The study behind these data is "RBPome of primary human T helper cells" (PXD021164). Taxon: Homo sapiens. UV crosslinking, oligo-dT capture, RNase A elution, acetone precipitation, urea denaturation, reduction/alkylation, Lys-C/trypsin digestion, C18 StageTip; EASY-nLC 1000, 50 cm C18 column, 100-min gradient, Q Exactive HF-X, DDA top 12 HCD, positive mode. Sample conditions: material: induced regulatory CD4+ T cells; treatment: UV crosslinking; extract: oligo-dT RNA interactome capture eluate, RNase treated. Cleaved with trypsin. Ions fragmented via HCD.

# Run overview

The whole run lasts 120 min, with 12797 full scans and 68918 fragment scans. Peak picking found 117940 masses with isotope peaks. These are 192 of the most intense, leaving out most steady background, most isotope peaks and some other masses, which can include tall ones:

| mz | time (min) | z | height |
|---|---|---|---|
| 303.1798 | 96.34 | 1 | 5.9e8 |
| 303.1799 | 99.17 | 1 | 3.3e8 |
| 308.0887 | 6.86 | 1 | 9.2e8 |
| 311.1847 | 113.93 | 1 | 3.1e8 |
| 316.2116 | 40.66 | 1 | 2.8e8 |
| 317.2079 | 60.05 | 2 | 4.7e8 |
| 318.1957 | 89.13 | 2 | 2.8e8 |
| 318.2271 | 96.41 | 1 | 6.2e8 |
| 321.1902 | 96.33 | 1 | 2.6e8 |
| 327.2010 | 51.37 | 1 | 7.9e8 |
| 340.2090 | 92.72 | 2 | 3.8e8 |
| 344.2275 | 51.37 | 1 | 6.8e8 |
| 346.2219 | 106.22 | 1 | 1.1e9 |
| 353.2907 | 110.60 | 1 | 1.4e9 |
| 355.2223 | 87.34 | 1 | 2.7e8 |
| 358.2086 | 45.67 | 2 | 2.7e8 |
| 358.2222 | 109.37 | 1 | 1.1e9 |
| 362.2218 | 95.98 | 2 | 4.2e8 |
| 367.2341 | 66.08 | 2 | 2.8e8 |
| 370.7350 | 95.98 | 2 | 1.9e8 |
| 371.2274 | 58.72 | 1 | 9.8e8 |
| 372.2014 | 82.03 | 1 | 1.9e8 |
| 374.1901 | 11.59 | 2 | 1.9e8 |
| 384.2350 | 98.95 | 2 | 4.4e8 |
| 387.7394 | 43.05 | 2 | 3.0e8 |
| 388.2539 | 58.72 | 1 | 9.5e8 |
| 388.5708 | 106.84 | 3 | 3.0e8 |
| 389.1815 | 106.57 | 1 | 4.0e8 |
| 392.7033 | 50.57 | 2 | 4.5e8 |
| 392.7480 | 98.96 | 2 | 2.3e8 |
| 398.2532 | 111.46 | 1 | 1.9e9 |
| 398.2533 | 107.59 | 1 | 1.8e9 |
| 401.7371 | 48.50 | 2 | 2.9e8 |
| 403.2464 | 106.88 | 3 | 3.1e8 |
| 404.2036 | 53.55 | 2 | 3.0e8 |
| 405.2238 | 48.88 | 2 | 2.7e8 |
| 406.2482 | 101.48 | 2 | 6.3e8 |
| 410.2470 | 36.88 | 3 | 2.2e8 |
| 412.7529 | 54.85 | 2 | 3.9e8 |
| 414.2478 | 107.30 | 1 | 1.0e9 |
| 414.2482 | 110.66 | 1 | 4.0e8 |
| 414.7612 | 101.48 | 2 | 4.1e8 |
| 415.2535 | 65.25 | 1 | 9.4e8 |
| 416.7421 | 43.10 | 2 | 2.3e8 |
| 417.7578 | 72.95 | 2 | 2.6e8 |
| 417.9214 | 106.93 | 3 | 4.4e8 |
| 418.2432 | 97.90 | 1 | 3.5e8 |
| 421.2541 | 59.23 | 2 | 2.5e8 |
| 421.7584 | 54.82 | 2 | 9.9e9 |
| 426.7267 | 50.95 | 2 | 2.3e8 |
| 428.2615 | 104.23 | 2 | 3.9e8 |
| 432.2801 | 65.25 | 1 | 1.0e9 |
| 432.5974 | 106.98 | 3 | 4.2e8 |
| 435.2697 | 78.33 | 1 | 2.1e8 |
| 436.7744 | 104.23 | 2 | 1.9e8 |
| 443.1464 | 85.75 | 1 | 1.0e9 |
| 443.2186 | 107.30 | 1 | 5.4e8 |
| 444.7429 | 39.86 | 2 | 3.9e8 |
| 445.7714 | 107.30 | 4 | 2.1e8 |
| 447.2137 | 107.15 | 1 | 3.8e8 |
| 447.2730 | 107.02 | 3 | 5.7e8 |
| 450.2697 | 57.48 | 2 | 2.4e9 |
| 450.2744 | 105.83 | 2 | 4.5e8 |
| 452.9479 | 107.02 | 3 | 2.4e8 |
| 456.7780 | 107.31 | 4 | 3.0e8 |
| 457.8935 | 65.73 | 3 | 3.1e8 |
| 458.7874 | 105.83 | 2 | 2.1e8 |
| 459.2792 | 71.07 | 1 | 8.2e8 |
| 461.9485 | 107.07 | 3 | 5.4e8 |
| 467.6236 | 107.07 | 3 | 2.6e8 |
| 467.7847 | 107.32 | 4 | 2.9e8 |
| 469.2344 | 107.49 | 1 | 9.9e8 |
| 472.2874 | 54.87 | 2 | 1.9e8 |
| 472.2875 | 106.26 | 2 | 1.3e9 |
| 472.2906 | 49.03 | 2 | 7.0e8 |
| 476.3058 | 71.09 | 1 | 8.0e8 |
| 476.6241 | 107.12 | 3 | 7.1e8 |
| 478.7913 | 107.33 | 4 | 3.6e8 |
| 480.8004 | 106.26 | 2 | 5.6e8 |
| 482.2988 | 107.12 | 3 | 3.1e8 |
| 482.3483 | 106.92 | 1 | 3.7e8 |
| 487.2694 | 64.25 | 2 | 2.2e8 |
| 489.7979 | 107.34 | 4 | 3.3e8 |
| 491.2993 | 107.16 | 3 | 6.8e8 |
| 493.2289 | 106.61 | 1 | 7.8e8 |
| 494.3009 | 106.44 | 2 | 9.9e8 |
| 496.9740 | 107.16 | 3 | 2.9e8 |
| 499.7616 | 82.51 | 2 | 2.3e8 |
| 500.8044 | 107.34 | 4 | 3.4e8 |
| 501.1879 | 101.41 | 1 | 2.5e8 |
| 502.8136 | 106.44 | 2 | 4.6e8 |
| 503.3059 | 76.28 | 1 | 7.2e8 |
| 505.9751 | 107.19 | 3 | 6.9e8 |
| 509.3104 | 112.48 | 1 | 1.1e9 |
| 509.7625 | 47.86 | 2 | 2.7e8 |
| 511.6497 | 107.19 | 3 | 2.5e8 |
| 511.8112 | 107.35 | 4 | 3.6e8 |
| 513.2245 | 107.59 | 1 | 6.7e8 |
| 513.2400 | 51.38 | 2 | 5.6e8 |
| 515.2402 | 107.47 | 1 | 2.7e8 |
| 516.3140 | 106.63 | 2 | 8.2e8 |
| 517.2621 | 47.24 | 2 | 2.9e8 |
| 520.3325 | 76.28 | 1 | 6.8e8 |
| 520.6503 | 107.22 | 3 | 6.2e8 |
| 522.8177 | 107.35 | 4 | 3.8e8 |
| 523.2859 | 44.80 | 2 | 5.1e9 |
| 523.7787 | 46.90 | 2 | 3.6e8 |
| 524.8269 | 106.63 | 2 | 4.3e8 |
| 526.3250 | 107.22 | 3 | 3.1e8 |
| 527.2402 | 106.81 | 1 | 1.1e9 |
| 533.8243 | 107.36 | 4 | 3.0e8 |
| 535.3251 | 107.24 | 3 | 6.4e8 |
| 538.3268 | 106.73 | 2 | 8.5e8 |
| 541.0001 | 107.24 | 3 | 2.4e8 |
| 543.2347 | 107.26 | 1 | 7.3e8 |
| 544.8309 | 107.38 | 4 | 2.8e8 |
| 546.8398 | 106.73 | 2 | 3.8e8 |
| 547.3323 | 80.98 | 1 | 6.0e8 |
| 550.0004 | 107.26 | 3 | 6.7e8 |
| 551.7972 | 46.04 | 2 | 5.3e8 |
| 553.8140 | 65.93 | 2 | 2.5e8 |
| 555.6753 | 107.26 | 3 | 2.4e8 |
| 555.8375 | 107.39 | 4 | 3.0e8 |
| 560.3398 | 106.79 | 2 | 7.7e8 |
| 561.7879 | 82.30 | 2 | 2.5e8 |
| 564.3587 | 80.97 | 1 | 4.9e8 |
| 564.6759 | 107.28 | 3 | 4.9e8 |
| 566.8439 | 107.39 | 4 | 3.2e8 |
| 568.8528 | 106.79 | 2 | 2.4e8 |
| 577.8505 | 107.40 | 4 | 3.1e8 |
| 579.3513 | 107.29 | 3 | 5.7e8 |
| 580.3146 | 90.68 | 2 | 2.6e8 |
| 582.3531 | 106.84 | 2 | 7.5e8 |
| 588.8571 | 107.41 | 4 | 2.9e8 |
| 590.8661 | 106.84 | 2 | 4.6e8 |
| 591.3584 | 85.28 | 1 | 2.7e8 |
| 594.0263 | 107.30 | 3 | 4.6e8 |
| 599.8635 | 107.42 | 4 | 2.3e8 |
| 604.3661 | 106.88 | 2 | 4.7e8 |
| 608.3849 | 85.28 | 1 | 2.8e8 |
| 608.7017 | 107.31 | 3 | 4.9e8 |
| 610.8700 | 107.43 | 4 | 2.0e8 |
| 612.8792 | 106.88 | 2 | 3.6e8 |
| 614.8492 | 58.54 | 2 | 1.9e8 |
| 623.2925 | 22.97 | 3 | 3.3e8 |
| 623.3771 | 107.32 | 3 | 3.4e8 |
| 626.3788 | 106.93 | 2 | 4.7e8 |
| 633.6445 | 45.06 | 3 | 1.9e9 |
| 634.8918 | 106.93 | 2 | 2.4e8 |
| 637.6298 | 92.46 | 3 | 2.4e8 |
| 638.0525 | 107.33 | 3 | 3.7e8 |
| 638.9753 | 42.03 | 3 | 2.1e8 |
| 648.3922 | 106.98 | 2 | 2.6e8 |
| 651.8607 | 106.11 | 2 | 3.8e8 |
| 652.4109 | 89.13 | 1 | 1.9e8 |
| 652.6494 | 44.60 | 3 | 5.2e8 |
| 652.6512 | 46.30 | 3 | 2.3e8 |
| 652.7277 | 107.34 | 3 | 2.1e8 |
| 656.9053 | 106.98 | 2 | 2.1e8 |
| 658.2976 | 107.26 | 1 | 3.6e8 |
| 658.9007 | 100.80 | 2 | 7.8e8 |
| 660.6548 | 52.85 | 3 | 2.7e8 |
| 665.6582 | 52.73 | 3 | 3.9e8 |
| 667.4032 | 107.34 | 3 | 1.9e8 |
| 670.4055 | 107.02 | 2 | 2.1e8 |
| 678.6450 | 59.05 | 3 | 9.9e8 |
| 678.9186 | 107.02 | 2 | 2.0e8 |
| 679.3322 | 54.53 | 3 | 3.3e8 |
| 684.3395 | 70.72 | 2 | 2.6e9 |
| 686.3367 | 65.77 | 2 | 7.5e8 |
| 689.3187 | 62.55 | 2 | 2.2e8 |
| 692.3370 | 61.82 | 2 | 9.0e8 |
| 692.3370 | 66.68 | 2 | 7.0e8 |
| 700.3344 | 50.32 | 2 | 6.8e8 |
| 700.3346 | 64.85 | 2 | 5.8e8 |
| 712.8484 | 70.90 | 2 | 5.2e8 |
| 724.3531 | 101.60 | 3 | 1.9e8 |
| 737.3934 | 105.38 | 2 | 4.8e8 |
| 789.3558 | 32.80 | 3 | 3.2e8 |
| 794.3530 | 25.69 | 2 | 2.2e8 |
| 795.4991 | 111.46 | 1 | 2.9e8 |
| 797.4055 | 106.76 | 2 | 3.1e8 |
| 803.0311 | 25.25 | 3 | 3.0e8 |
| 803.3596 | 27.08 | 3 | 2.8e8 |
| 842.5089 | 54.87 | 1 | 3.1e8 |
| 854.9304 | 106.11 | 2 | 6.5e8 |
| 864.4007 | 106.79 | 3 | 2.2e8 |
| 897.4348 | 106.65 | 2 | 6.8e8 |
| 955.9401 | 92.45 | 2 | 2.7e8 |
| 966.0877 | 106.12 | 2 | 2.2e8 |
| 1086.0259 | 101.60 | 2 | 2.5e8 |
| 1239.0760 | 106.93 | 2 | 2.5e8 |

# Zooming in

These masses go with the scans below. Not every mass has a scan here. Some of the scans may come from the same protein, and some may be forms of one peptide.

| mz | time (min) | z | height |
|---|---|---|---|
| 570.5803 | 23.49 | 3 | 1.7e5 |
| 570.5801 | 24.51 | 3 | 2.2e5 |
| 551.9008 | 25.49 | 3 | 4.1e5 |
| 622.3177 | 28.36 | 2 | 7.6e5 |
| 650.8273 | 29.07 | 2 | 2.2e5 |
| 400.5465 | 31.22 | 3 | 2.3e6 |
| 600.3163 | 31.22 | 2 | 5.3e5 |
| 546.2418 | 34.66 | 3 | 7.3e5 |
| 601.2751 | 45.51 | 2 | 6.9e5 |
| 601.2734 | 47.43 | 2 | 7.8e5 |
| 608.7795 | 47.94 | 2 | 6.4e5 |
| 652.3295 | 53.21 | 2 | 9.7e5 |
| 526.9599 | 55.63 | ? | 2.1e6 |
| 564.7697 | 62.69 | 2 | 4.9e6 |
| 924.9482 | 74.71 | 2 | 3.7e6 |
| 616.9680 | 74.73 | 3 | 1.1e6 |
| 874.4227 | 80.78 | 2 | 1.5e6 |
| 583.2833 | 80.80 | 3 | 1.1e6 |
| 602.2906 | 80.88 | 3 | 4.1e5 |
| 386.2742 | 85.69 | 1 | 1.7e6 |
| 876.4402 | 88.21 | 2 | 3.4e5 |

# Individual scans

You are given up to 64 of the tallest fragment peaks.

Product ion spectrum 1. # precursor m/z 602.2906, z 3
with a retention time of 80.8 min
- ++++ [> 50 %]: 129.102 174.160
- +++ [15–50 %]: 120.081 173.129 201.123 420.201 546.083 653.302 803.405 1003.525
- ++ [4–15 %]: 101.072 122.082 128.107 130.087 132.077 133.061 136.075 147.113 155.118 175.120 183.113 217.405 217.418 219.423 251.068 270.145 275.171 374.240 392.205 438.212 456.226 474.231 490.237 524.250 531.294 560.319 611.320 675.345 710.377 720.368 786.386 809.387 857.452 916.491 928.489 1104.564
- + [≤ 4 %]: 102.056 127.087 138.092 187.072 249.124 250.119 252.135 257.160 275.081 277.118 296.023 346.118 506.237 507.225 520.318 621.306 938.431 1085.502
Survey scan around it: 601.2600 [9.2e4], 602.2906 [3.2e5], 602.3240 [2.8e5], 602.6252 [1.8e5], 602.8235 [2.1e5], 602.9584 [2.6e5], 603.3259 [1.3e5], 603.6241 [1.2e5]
Rank 1: [Carbamidomethyl]-GPPQSPVFEGVYNNSR, probability 0.70
Protein: Ataxin-2-like protein (ATXN2L, Q8WWM7), if the peptide is right
Peak labels:
- immonium F, 120.08
- y5+, 653.30
- y7+, 809.39
- immonium Y, 136.08
- y4+, 490.24
- y1+, 175.12
- b7+, 720.37
- b5+, 524.25
- immonium Q, 101.07
- y9+, 1085.50
- y8+, 938.43
- immonium E, 102.06
- b5-H2O+, 506.24
- b5-NH3+, 507.23
- b6+, 621.31

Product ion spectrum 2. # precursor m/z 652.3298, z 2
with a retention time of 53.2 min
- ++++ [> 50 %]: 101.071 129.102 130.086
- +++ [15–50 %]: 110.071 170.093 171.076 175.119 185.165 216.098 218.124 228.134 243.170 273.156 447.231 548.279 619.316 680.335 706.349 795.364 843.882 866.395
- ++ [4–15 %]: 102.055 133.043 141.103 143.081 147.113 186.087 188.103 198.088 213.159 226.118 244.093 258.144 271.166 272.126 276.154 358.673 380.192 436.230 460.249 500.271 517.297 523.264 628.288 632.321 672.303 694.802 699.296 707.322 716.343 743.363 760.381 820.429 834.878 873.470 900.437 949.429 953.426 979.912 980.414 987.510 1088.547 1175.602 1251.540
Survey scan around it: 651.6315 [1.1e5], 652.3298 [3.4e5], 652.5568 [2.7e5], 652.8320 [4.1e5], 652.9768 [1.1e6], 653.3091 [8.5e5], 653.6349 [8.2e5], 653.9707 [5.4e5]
Rank 1: [Carbamidomethyl]-ASTNLQDQLEK, probability 0.85
Protein: Double-stranded RNA-binding protein Staufen homolog 2 (STAU2, Q9NUL3)
Peak labels:
- y1-NH3+, 130.09
- y1-H2O+, 129.10
- a1+, 101.07
- b2+, 216.10
- y9+, 1088.55
- y7+, 873.47
- y5+, 632.32
- y8+, 987.51
- y6+, 760.38
- y1+, 147.11
- b2-H2O+, 198.09
- a2+, 188.10
- y4+, 517.30
- y2+, 276.15
- y10+, 1175.60
- y2-H2O+, 258.14
- y6-NH3+, 743.36
- y4-NH3+, 500.27
- immonium E, 102.06

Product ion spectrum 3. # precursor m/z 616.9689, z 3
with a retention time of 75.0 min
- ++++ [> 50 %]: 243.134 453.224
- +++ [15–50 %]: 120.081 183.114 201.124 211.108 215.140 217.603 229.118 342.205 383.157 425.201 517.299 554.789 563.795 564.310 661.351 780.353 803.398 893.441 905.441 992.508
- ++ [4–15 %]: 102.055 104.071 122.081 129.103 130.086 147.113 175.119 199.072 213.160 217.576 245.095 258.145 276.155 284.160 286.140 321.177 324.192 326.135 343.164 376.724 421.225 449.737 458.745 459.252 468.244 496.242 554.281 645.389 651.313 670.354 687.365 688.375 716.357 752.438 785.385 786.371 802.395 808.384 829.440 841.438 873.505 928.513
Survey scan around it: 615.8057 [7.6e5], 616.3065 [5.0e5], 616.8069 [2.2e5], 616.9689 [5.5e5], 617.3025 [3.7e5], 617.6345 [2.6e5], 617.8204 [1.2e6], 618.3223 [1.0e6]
Rank 1: EVDGLLTSEPM[Oxidation]GSPVSSK, probability 0.90
Protein: Ataxin-2-like protein (ATXN2L, Q8WWM7)
Peak labels:
- y9++, 453.22
- a2+, 201.12
- y9+, 905.44
- b2+, 229.12
- y7+, 661.35
- b2-H2O+, 211.11
- y5+, 517.30
- b4-H2O+, 383.16
- a1+, 102.06
- y9-CH4SO++, 421.23
- y3+, 321.18
- int(DGL), 286.14
- y9-CH4SO+, 841.44
- y1-H2O+, 129.10
- b5-H2O+, 496.24
- b3-H2O+, 326.14
- y1+, 147.11
- y14-NH3++, 716.36
- y8+, 808.38
- y1-NH3+, 130.09
- int(SPV), 284.16
Probably mixed in: IEVIEIM[Oxidation]TDR/2 at m/z 617.82, with y1+ 175.12, b2+ 243.13, b3+ 342.21, y5+ 651.31, y6+ 780.35, y7+ 893.44, y8+ 992.51

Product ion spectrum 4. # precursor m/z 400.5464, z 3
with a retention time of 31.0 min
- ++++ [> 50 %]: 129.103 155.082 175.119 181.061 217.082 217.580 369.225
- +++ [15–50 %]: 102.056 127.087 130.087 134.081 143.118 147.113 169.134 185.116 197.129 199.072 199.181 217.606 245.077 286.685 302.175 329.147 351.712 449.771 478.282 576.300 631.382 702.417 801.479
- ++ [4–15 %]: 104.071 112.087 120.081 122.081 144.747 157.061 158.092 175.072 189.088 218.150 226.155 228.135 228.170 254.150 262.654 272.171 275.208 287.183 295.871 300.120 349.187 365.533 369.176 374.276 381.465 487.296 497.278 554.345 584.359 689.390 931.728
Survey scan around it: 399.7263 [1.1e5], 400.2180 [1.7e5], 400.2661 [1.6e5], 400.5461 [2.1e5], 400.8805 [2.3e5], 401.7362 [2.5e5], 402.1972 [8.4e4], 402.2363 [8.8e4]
Rank 1: DEGPVAEQVKK, probability 0.99
Protein: Ataxin-2-like protein (ATXN2L, Q8WWM7)
Peak labels:
- a2+, 217.08
- y1-H2O+, 129.10
- y6+, 702.42
- y1+, 147.11
- b2+, 245.08
- y9++, 478.28
- y8++, 449.77
- immonium E, 102.06
- y1-NH3+, 130.09
- y7+, 801.48
- int(AEQ), 329.15
- y5+, 631.38
- y6++, 351.71
- y2+, 275.21
- int(GPV), 254.15
- y3+, 374.28

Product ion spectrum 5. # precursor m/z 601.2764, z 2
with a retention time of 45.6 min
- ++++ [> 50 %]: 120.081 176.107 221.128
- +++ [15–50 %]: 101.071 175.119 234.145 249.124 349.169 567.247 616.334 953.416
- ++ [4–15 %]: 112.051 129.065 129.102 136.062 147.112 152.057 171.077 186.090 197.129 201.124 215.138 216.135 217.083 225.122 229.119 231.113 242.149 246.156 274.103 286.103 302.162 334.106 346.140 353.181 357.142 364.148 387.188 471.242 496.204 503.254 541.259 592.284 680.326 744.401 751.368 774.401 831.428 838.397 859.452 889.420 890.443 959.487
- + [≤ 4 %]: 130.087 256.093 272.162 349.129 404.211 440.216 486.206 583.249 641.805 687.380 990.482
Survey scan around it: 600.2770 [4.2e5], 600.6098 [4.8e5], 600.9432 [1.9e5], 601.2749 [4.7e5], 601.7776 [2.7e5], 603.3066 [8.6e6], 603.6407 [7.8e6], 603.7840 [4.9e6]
Rank 1: FTDSAIAM[Oxidation]N[Deamidated]SK, probability 0.99
Protein: Ataxin-2-like protein (ATXN2L, Q8WWM7)
Peak labels:
- immonium F, 120.08
- a2+, 221.13
- y2+, 234.15
- b2+, 249.12
- y5+, 567.25
- y9+, 953.42
- y3+, 349.17
- y1-H2O+, 129.10
- y6+, 680.33
- b2-H2O+, 231.11
- y9-CH4SO+, 889.42
- y8+, 838.40
- y1+, 147.11
- int(DSA), 274.10
- int(AM[Oxidation]N[Deamidated]), 334.11
- b3-H2O+, 346.14
- y4+, 496.20
- y8-CH4SO+, 774.40
- int(DSAI), 387.19
- y7+, 751.37
- int(TD), 217.08
- b3+, 364.15
- y2-H2O+, 216.14
- int(SAI), 272.16
- y1-NH3+, 130.09
- int(DSA-H2O), 256.09

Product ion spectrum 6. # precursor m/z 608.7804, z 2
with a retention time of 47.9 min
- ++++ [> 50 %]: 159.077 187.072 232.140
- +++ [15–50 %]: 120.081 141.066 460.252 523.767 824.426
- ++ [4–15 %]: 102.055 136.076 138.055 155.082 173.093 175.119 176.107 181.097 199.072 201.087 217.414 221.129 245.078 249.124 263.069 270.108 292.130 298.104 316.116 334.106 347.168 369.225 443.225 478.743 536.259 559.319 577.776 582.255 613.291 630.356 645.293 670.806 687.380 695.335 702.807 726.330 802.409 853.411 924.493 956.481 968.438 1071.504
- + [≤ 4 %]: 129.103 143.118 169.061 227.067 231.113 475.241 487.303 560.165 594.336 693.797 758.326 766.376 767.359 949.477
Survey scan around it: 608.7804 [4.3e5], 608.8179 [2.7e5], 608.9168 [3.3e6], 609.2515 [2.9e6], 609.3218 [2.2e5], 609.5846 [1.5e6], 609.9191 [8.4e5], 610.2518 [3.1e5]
Rank 1: FTDSAIAM[Dioxidation]NSK, probability 0.40
Protein: Ataxin-2-like protein (ATXN2L, Q8WWM7), if the peptide is right
Peak labels:
- immonium F, 120.08
- a2+, 221.13
- y5+, 582.26
- y9+, 968.44
- y6+, 695.34
- y8+, 853.41
- b2+, 249.12
- y7+, 766.38
- y1-H2O+, 129.10
- b2-H2O+, 231.11

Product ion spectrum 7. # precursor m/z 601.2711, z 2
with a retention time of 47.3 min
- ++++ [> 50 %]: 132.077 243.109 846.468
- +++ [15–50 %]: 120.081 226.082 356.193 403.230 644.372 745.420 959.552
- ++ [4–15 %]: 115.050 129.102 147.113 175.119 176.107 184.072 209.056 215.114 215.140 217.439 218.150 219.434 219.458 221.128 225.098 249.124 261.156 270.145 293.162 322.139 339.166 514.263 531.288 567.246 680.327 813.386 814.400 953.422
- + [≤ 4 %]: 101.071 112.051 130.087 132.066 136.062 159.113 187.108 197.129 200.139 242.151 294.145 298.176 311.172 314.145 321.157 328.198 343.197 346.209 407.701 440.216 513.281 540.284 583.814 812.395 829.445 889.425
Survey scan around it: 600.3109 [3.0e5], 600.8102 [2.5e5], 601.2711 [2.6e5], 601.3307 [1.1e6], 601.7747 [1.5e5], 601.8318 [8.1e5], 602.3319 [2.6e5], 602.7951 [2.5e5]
Rank 1: no reliable match

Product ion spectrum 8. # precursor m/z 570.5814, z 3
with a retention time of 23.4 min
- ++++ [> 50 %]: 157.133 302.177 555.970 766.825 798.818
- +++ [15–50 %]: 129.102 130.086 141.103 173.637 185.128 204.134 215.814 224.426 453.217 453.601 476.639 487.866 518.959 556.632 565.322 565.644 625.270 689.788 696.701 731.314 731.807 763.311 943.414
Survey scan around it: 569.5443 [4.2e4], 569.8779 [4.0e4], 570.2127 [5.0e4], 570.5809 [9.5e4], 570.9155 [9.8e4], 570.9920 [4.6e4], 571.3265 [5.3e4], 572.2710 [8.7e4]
Rank 1: IAM[Oxidation]ENDDGRTE[Carbamidomethyl]EEK, probability 0.10; IAM[Oxidation]ENDDGRTEE[Carbamidomethyl]EK, probability 0.10; IAM[Oxidation]ENDDGRTEEE[Carbamidomethyl]K, probability 0.10
Protein: Ataxin-2-like protein (ATXN2L, Q8WWM7), if the peptide is right
Peak labels (best match):
- y13-CH4SO++, 766.83
- y13++, 798.82
- a2+, 157.13
- y11++, 689.79
- y12++, 763.31
- y10++, 625.27
- b2+, 185.13
- y7++, 453.22
- y1-H2O+, 129.10
- y1-NH3+, 130.09

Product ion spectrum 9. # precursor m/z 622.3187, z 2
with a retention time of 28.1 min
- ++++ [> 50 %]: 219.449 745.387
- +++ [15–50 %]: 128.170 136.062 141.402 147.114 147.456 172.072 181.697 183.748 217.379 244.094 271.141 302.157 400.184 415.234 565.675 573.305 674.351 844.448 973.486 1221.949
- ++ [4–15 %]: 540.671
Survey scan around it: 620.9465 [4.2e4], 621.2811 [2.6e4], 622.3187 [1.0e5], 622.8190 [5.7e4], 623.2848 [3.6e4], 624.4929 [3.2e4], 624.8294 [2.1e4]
Rank 1: VGNEVATGTGPNK, probability 0.99
Protein: Double-stranded RNA-binding protein Staufen homolog 2 (STAU2, Q9NUL3)
Peak labels:
- y8+, 745.39
- y7+, 674.35
- y9+, 844.45
- b3+, 271.14
- b4+, 400.18
- y6+, 573.31
- int(NE), 244.09
- int(GN), 172.07
- y4+, 415.23
- y10+, 973.49
- y1+, 147.11

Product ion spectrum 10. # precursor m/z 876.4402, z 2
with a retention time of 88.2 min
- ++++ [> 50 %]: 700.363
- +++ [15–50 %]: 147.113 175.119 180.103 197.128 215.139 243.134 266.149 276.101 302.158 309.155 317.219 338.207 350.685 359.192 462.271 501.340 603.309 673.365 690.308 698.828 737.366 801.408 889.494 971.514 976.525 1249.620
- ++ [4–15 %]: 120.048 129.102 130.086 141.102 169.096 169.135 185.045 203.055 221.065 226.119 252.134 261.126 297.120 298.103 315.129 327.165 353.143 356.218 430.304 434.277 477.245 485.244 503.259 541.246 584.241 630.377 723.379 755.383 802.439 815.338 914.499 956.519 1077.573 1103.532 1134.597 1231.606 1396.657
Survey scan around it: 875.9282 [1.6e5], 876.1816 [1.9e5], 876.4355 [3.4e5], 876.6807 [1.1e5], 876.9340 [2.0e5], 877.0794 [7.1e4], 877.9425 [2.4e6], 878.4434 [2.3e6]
Rank 1: ELLM[Oxidation]N[Deamidated]GTSSTAEAIGLK, probability 0.99
Protein: Double-stranded RNA-binding protein Staufen homolog 2 (STAU2, Q9NUL3)
Peak labels:
- a2+, 215.14
- b2+, 243.13
- b3-H2O+, 338.21
- y13+, 1249.62
- y3+, 317.22
- y10+, 976.53
- y14++, 698.83
- y14-NH3++, 690.31
- y9+, 889.49
- y5+, 501.34
- y1+, 147.11
- b3+, 356.22
- y11+, 1077.57
- y1-H2O+, 129.10
- y15-CH4SO++, 723.38
- y4+, 430.30
- b4+, 503.26
- b4-H2O+, 485.24
- y12+, 1134.60
- y1-NH3+, 130.09
- y13-H2O+, 1231.61
- y6+, 630.38
- y15++, 755.38
- y14+, 1396.66

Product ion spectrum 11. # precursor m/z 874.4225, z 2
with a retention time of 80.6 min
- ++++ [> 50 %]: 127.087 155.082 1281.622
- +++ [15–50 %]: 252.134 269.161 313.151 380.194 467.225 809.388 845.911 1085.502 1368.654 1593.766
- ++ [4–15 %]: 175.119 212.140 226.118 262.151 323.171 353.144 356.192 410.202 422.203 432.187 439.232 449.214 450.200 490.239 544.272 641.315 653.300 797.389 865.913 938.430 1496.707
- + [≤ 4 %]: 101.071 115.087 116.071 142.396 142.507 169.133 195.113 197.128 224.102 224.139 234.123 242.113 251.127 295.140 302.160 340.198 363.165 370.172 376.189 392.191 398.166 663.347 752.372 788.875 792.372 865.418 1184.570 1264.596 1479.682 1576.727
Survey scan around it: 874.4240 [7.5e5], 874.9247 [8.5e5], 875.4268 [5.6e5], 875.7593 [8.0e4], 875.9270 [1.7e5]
Rank 1: GPPQSPVFEGVYNNSR, probability 0.99
Protein: Ataxin-2-like protein (ATXN2L, Q8WWM7)
Peak labels:
- a2+, 127.09
- b2+, 155.08
- y11+, 1281.62
- b5+, 467.23
- y14+, 1593.77
- y12+, 1368.65
- y7+, 809.39
- b4+, 380.19
- y9+, 1085.50
- y15++, 845.91
- int(PQS), 313.15
- b3+, 252.13
- b5-H2O+, 449.21
- int(PPQ), 323.17
- y5+, 653.30
- int(PQ), 226.12
- y8+, 938.43
- b5-NH3+, 450.20
- y4+, 490.24
- y14++, 797.39
- y2+, 262.15
- y13+, 1496.71
- int(PPQS), 410.20
- precursor-NH3++, 865.91
- y1+, 175.12
- y11++, 641.32
- a5+, 439.23
- y10+, 1184.57
- b7+, 663.35
- y14-NH3+, 1576.73
- int(PQS-H2O), 295.14
- b4-NH3+, 363.17
- immonium Q, 101.07
- b3-H2O+, 234.12
- int(VFE), 376.19
- y14-NH3++, 788.88
- y11-NH3+, 1264.60
- y13-NH3+, 1479.68
- int(PP), 195.11
- y6+, 752.37
- int(PV-CO), 169.13
- int(PV), 197.13
- a3+, 224.14
- precursor-H2O++, 865.42

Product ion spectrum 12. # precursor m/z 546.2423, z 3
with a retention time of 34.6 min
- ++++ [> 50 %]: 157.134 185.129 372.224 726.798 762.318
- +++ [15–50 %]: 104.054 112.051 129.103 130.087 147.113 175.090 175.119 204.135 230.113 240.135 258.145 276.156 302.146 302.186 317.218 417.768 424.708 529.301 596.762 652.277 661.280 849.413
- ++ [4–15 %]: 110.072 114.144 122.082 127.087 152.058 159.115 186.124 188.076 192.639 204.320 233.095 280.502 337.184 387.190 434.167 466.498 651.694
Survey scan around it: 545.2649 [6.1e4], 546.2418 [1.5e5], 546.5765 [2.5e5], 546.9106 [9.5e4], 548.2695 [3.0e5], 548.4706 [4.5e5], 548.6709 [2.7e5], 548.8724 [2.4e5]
Rank 1: IAMENDDGRTEEEK, probability 0.99
Protein: Ataxin-2-like protein (ATXN2L, Q8WWM7)
Peak labels:
- a2+, 157.13
- y12++, 726.80
- y13++, 762.32
- b2+, 185.13
- y1-H2O+, 129.10
- y1+, 147.11
- y11++, 661.28
- y10++, 596.76
- y2-H2O+, 258.15
- y2+, 276.16
- y7++, 424.71
- immonium M, 104.05
- y1-NH3+, 130.09
- y11-H2O++, 652.28
- y3-H2O+, 387.19

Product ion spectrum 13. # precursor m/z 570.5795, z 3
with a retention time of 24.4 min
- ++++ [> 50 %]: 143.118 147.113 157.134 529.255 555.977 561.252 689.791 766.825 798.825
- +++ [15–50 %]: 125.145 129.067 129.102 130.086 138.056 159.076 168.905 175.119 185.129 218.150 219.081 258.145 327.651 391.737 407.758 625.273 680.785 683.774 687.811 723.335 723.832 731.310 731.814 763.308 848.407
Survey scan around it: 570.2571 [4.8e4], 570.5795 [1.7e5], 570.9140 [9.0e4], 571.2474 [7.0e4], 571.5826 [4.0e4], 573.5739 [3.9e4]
Rank 1: IAM[Oxidation]END[Carbamidomethyl]DGRTEEEK, probability 0.15; IAM[Oxidation]ENDD[Carbamidomethyl]GRTEEEK, probability 0.15
Protein: Ataxin-2-like protein (ATXN2L, Q8WWM7), if the peptide is right
Peak labels (best match):
- y13-CH4SO++, 766.83
- y11++, 689.79
- y1+, 147.11
- y13++, 798.83
- a2+, 157.13
- y1-NH3+, 130.09
- y12++, 763.31
- y12-CH4SO++ isotope, 731.81
- b2+, 185.13
- y12-CH4SO++, 731.31
- y1-H2O+, 129.10
- y7+, 848.41
- y11-H2O++, 680.79
- y10++, 625.27
- y2-H2O+, 258.15

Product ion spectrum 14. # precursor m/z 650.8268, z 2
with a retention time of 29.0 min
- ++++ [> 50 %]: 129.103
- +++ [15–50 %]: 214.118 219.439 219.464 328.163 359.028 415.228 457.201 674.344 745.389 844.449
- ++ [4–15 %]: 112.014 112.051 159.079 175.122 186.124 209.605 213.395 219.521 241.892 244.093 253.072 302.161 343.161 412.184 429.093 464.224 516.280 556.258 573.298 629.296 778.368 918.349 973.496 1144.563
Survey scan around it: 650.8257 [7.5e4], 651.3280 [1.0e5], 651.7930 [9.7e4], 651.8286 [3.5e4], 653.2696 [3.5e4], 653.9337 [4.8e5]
Relative to scan 9, the neutral mass is about 57.02 Da heavier. Recurring here: scan 9's y4+, y6+, y7+, y8+, y9+ and y10+. Shifted by that mass: scan 9's b3+ to 328.16, b4+ to 457.20.
Rank 1: [Carbamidomethyl]-VGNEVATGTGPNK, probability 0.85
Protein: Double-stranded RNA-binding protein Staufen homolog 2 (STAU2, Q9NUL3)
Peak labels:
- a1+, 129.10
- y8+, 745.39
- b2+, 214.12
- b3+, 328.16
- y9+, 844.45
- y7+, 674.34
- b4+, 457.20
- y4+, 415.23
- y6+, 573.30
- y10+, 973.50
- y12+, 1144.56
- a2+, 186.12
- int(NE), 244.09
- int(NEV), 343.16
- y5+, 516.28

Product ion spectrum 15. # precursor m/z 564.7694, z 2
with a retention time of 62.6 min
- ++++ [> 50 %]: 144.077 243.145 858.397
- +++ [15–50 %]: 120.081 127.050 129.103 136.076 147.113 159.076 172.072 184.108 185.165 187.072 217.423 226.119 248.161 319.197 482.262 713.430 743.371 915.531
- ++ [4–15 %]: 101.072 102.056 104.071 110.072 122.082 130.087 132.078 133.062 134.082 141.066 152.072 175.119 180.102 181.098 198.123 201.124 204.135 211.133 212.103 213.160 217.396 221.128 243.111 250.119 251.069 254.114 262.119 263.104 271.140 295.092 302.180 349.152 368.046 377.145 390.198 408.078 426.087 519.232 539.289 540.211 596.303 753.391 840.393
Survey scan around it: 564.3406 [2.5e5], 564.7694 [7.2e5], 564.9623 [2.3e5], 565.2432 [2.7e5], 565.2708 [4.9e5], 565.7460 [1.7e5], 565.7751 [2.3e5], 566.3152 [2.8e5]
Rank 1: [Carbamidomethyl]-NVDFNYATK, probability 0.80
Protein: Ataxin-2-like protein (ATXN2L, Q8WWM7), if the peptide is right
Peak labels:
- a2+, 243.15
- y7+, 858.40
- a1+, 144.08
- b1+, 172.07
- y6+, 743.37
- y1-H2O+, 129.10
- y1+, 147.11
- y3+, 319.20
- y2+, 248.16
- immonium Y, 136.08
- y4+, 482.26
- immonium F, 120.08
- int(DFN), 377.15
- b2+, 271.14
- y5+, 596.30
- int(DFNY), 540.21
- y1-NH3+, 130.09
- int(FN), 262.12
- int(DF), 263.10
- y7-H2O+, 840.39
- int(NYA), 349.15
- b2-NH3+, 254.11

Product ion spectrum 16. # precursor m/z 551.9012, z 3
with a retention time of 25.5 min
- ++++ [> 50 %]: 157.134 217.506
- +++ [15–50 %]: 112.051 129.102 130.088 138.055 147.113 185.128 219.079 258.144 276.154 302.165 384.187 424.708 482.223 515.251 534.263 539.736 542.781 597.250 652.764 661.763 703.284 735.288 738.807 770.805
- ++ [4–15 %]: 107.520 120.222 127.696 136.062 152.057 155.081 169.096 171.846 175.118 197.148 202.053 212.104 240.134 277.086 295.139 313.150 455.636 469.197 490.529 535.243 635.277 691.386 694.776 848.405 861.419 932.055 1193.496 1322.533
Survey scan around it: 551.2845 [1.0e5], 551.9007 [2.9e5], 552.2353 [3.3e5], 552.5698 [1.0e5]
Relative to scan 12, the neutral mass is about 16.98 Da heavier. The peaks in common include that scan's b2+, y1+, y2+ and y7++. Shifted by that mass, divided by the ion's charge: scan 12's y12++ to 735.29, y13++ to 770.81.
Rank 1: IAM[Oxidation]EN[Deamidated]DDGRTEEEK, probability 0.99
Protein: Ataxin-2-like protein (ATXN2L, Q8WWM7)
Peak labels:
- a2+, 157.13
- y13++, 770.81
- b2+, 185.13
- y13-CH4SO++, 738.81
- y12++, 735.29
- y11++, 661.76
- y7++, 424.71
- y12-CH4SO++, 703.28
- y1-H2O+, 129.10
- y1+, 147.11
- y9++, 539.74
- y10++, 597.25
- y11-H2O++, 652.76
- y8++, 482.22
- y2+, 276.15
- int(AM[Oxidation]), 219.08
- y1-NH3+, 130.09
- y2-H2O+, 258.14
- int(M[Oxidation]E), 277.09
- y12+++, 490.53
- y11+, 1322.53
- y10+, 1193.50
- y7+, 848.41

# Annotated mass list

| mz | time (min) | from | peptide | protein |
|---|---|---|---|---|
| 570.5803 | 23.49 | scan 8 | IAM[Oxidation]ENDDGRTE[Carbamidomethyl]EEK (only a guess) | ATXN2L, if the peptide is right |
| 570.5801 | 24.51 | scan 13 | IAM[Oxidation]END[Carbamidomethyl]DGRTEEEK (only a guess) | ATXN2L, if the peptide is right |
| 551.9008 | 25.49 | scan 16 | IAM[Oxidation]EN[Deamidated]DDGRTEEEK | ATXN2L |
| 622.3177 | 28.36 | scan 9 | VGNEVATGTGPNK | STAU2 |
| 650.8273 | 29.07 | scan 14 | [Carbamidomethyl]-VGNEVATGTGPNK | STAU2 |
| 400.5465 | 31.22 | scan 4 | DEGPVAEQVKK | ATXN2L |
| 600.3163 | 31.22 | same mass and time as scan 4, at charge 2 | DEGPVAEQVKK | ATXN2L |
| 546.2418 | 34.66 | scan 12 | IAMENDDGRTEEEK | ATXN2L |
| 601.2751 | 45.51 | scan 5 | FTDSAIAM[Oxidation]N[Deamidated]SK | ATXN2L |
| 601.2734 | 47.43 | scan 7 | unassigned | - |
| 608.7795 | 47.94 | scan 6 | FTDSAIAM[Dioxidation]NSK (only a guess) | ATXN2L, if the peptide is right |
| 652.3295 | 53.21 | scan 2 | [Carbamidomethyl]-ASTNLQDQLEK | STAU2 |
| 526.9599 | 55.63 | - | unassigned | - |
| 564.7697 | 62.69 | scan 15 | [Carbamidomethyl]-NVDFNYATK (uncertain) | ATXN2L, if the peptide is right |
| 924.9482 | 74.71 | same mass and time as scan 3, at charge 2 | EVDGLLTSEPM[Oxidation]GSPVSSK | ATXN2L |
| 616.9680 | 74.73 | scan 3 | EVDGLLTSEPM[Oxidation]GSPVSSK | ATXN2L |
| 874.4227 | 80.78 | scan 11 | GPPQSPVFEGVYNNSR | ATXN2L |
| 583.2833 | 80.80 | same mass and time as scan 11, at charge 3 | GPPQSPVFEGVYNNSR | ATXN2L |
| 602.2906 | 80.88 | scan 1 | [Carbamidomethyl]-GPPQSPVFEGVYNNSR (uncertain) | ATXN2L, if the peptide is right |
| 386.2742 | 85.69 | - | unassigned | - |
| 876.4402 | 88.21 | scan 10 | ELLM[Oxidation]N[Deamidated]GTSSTAEAIGLK | STAU2 |

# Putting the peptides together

- Scans 2, 9, 10 and 14: 3 peptides of Double-stranded RNA-binding protein Staufen homolog 2 (STAU2, Q9NUL3). These scans cover residues 346-358, 377-387 and 467-483 of its 570 residues.
- Scans 3, 4, 5, 11, 12 and 16: 5 peptides of Ataxin-2-like protein (ATXN2L, Q8WWM7). These scans cover residues 107-122, 208-218, 313-326, 582-599 and 646-656 of its 1075 residues. Scans 1, 6, 8, 13 and 15 may belong here too.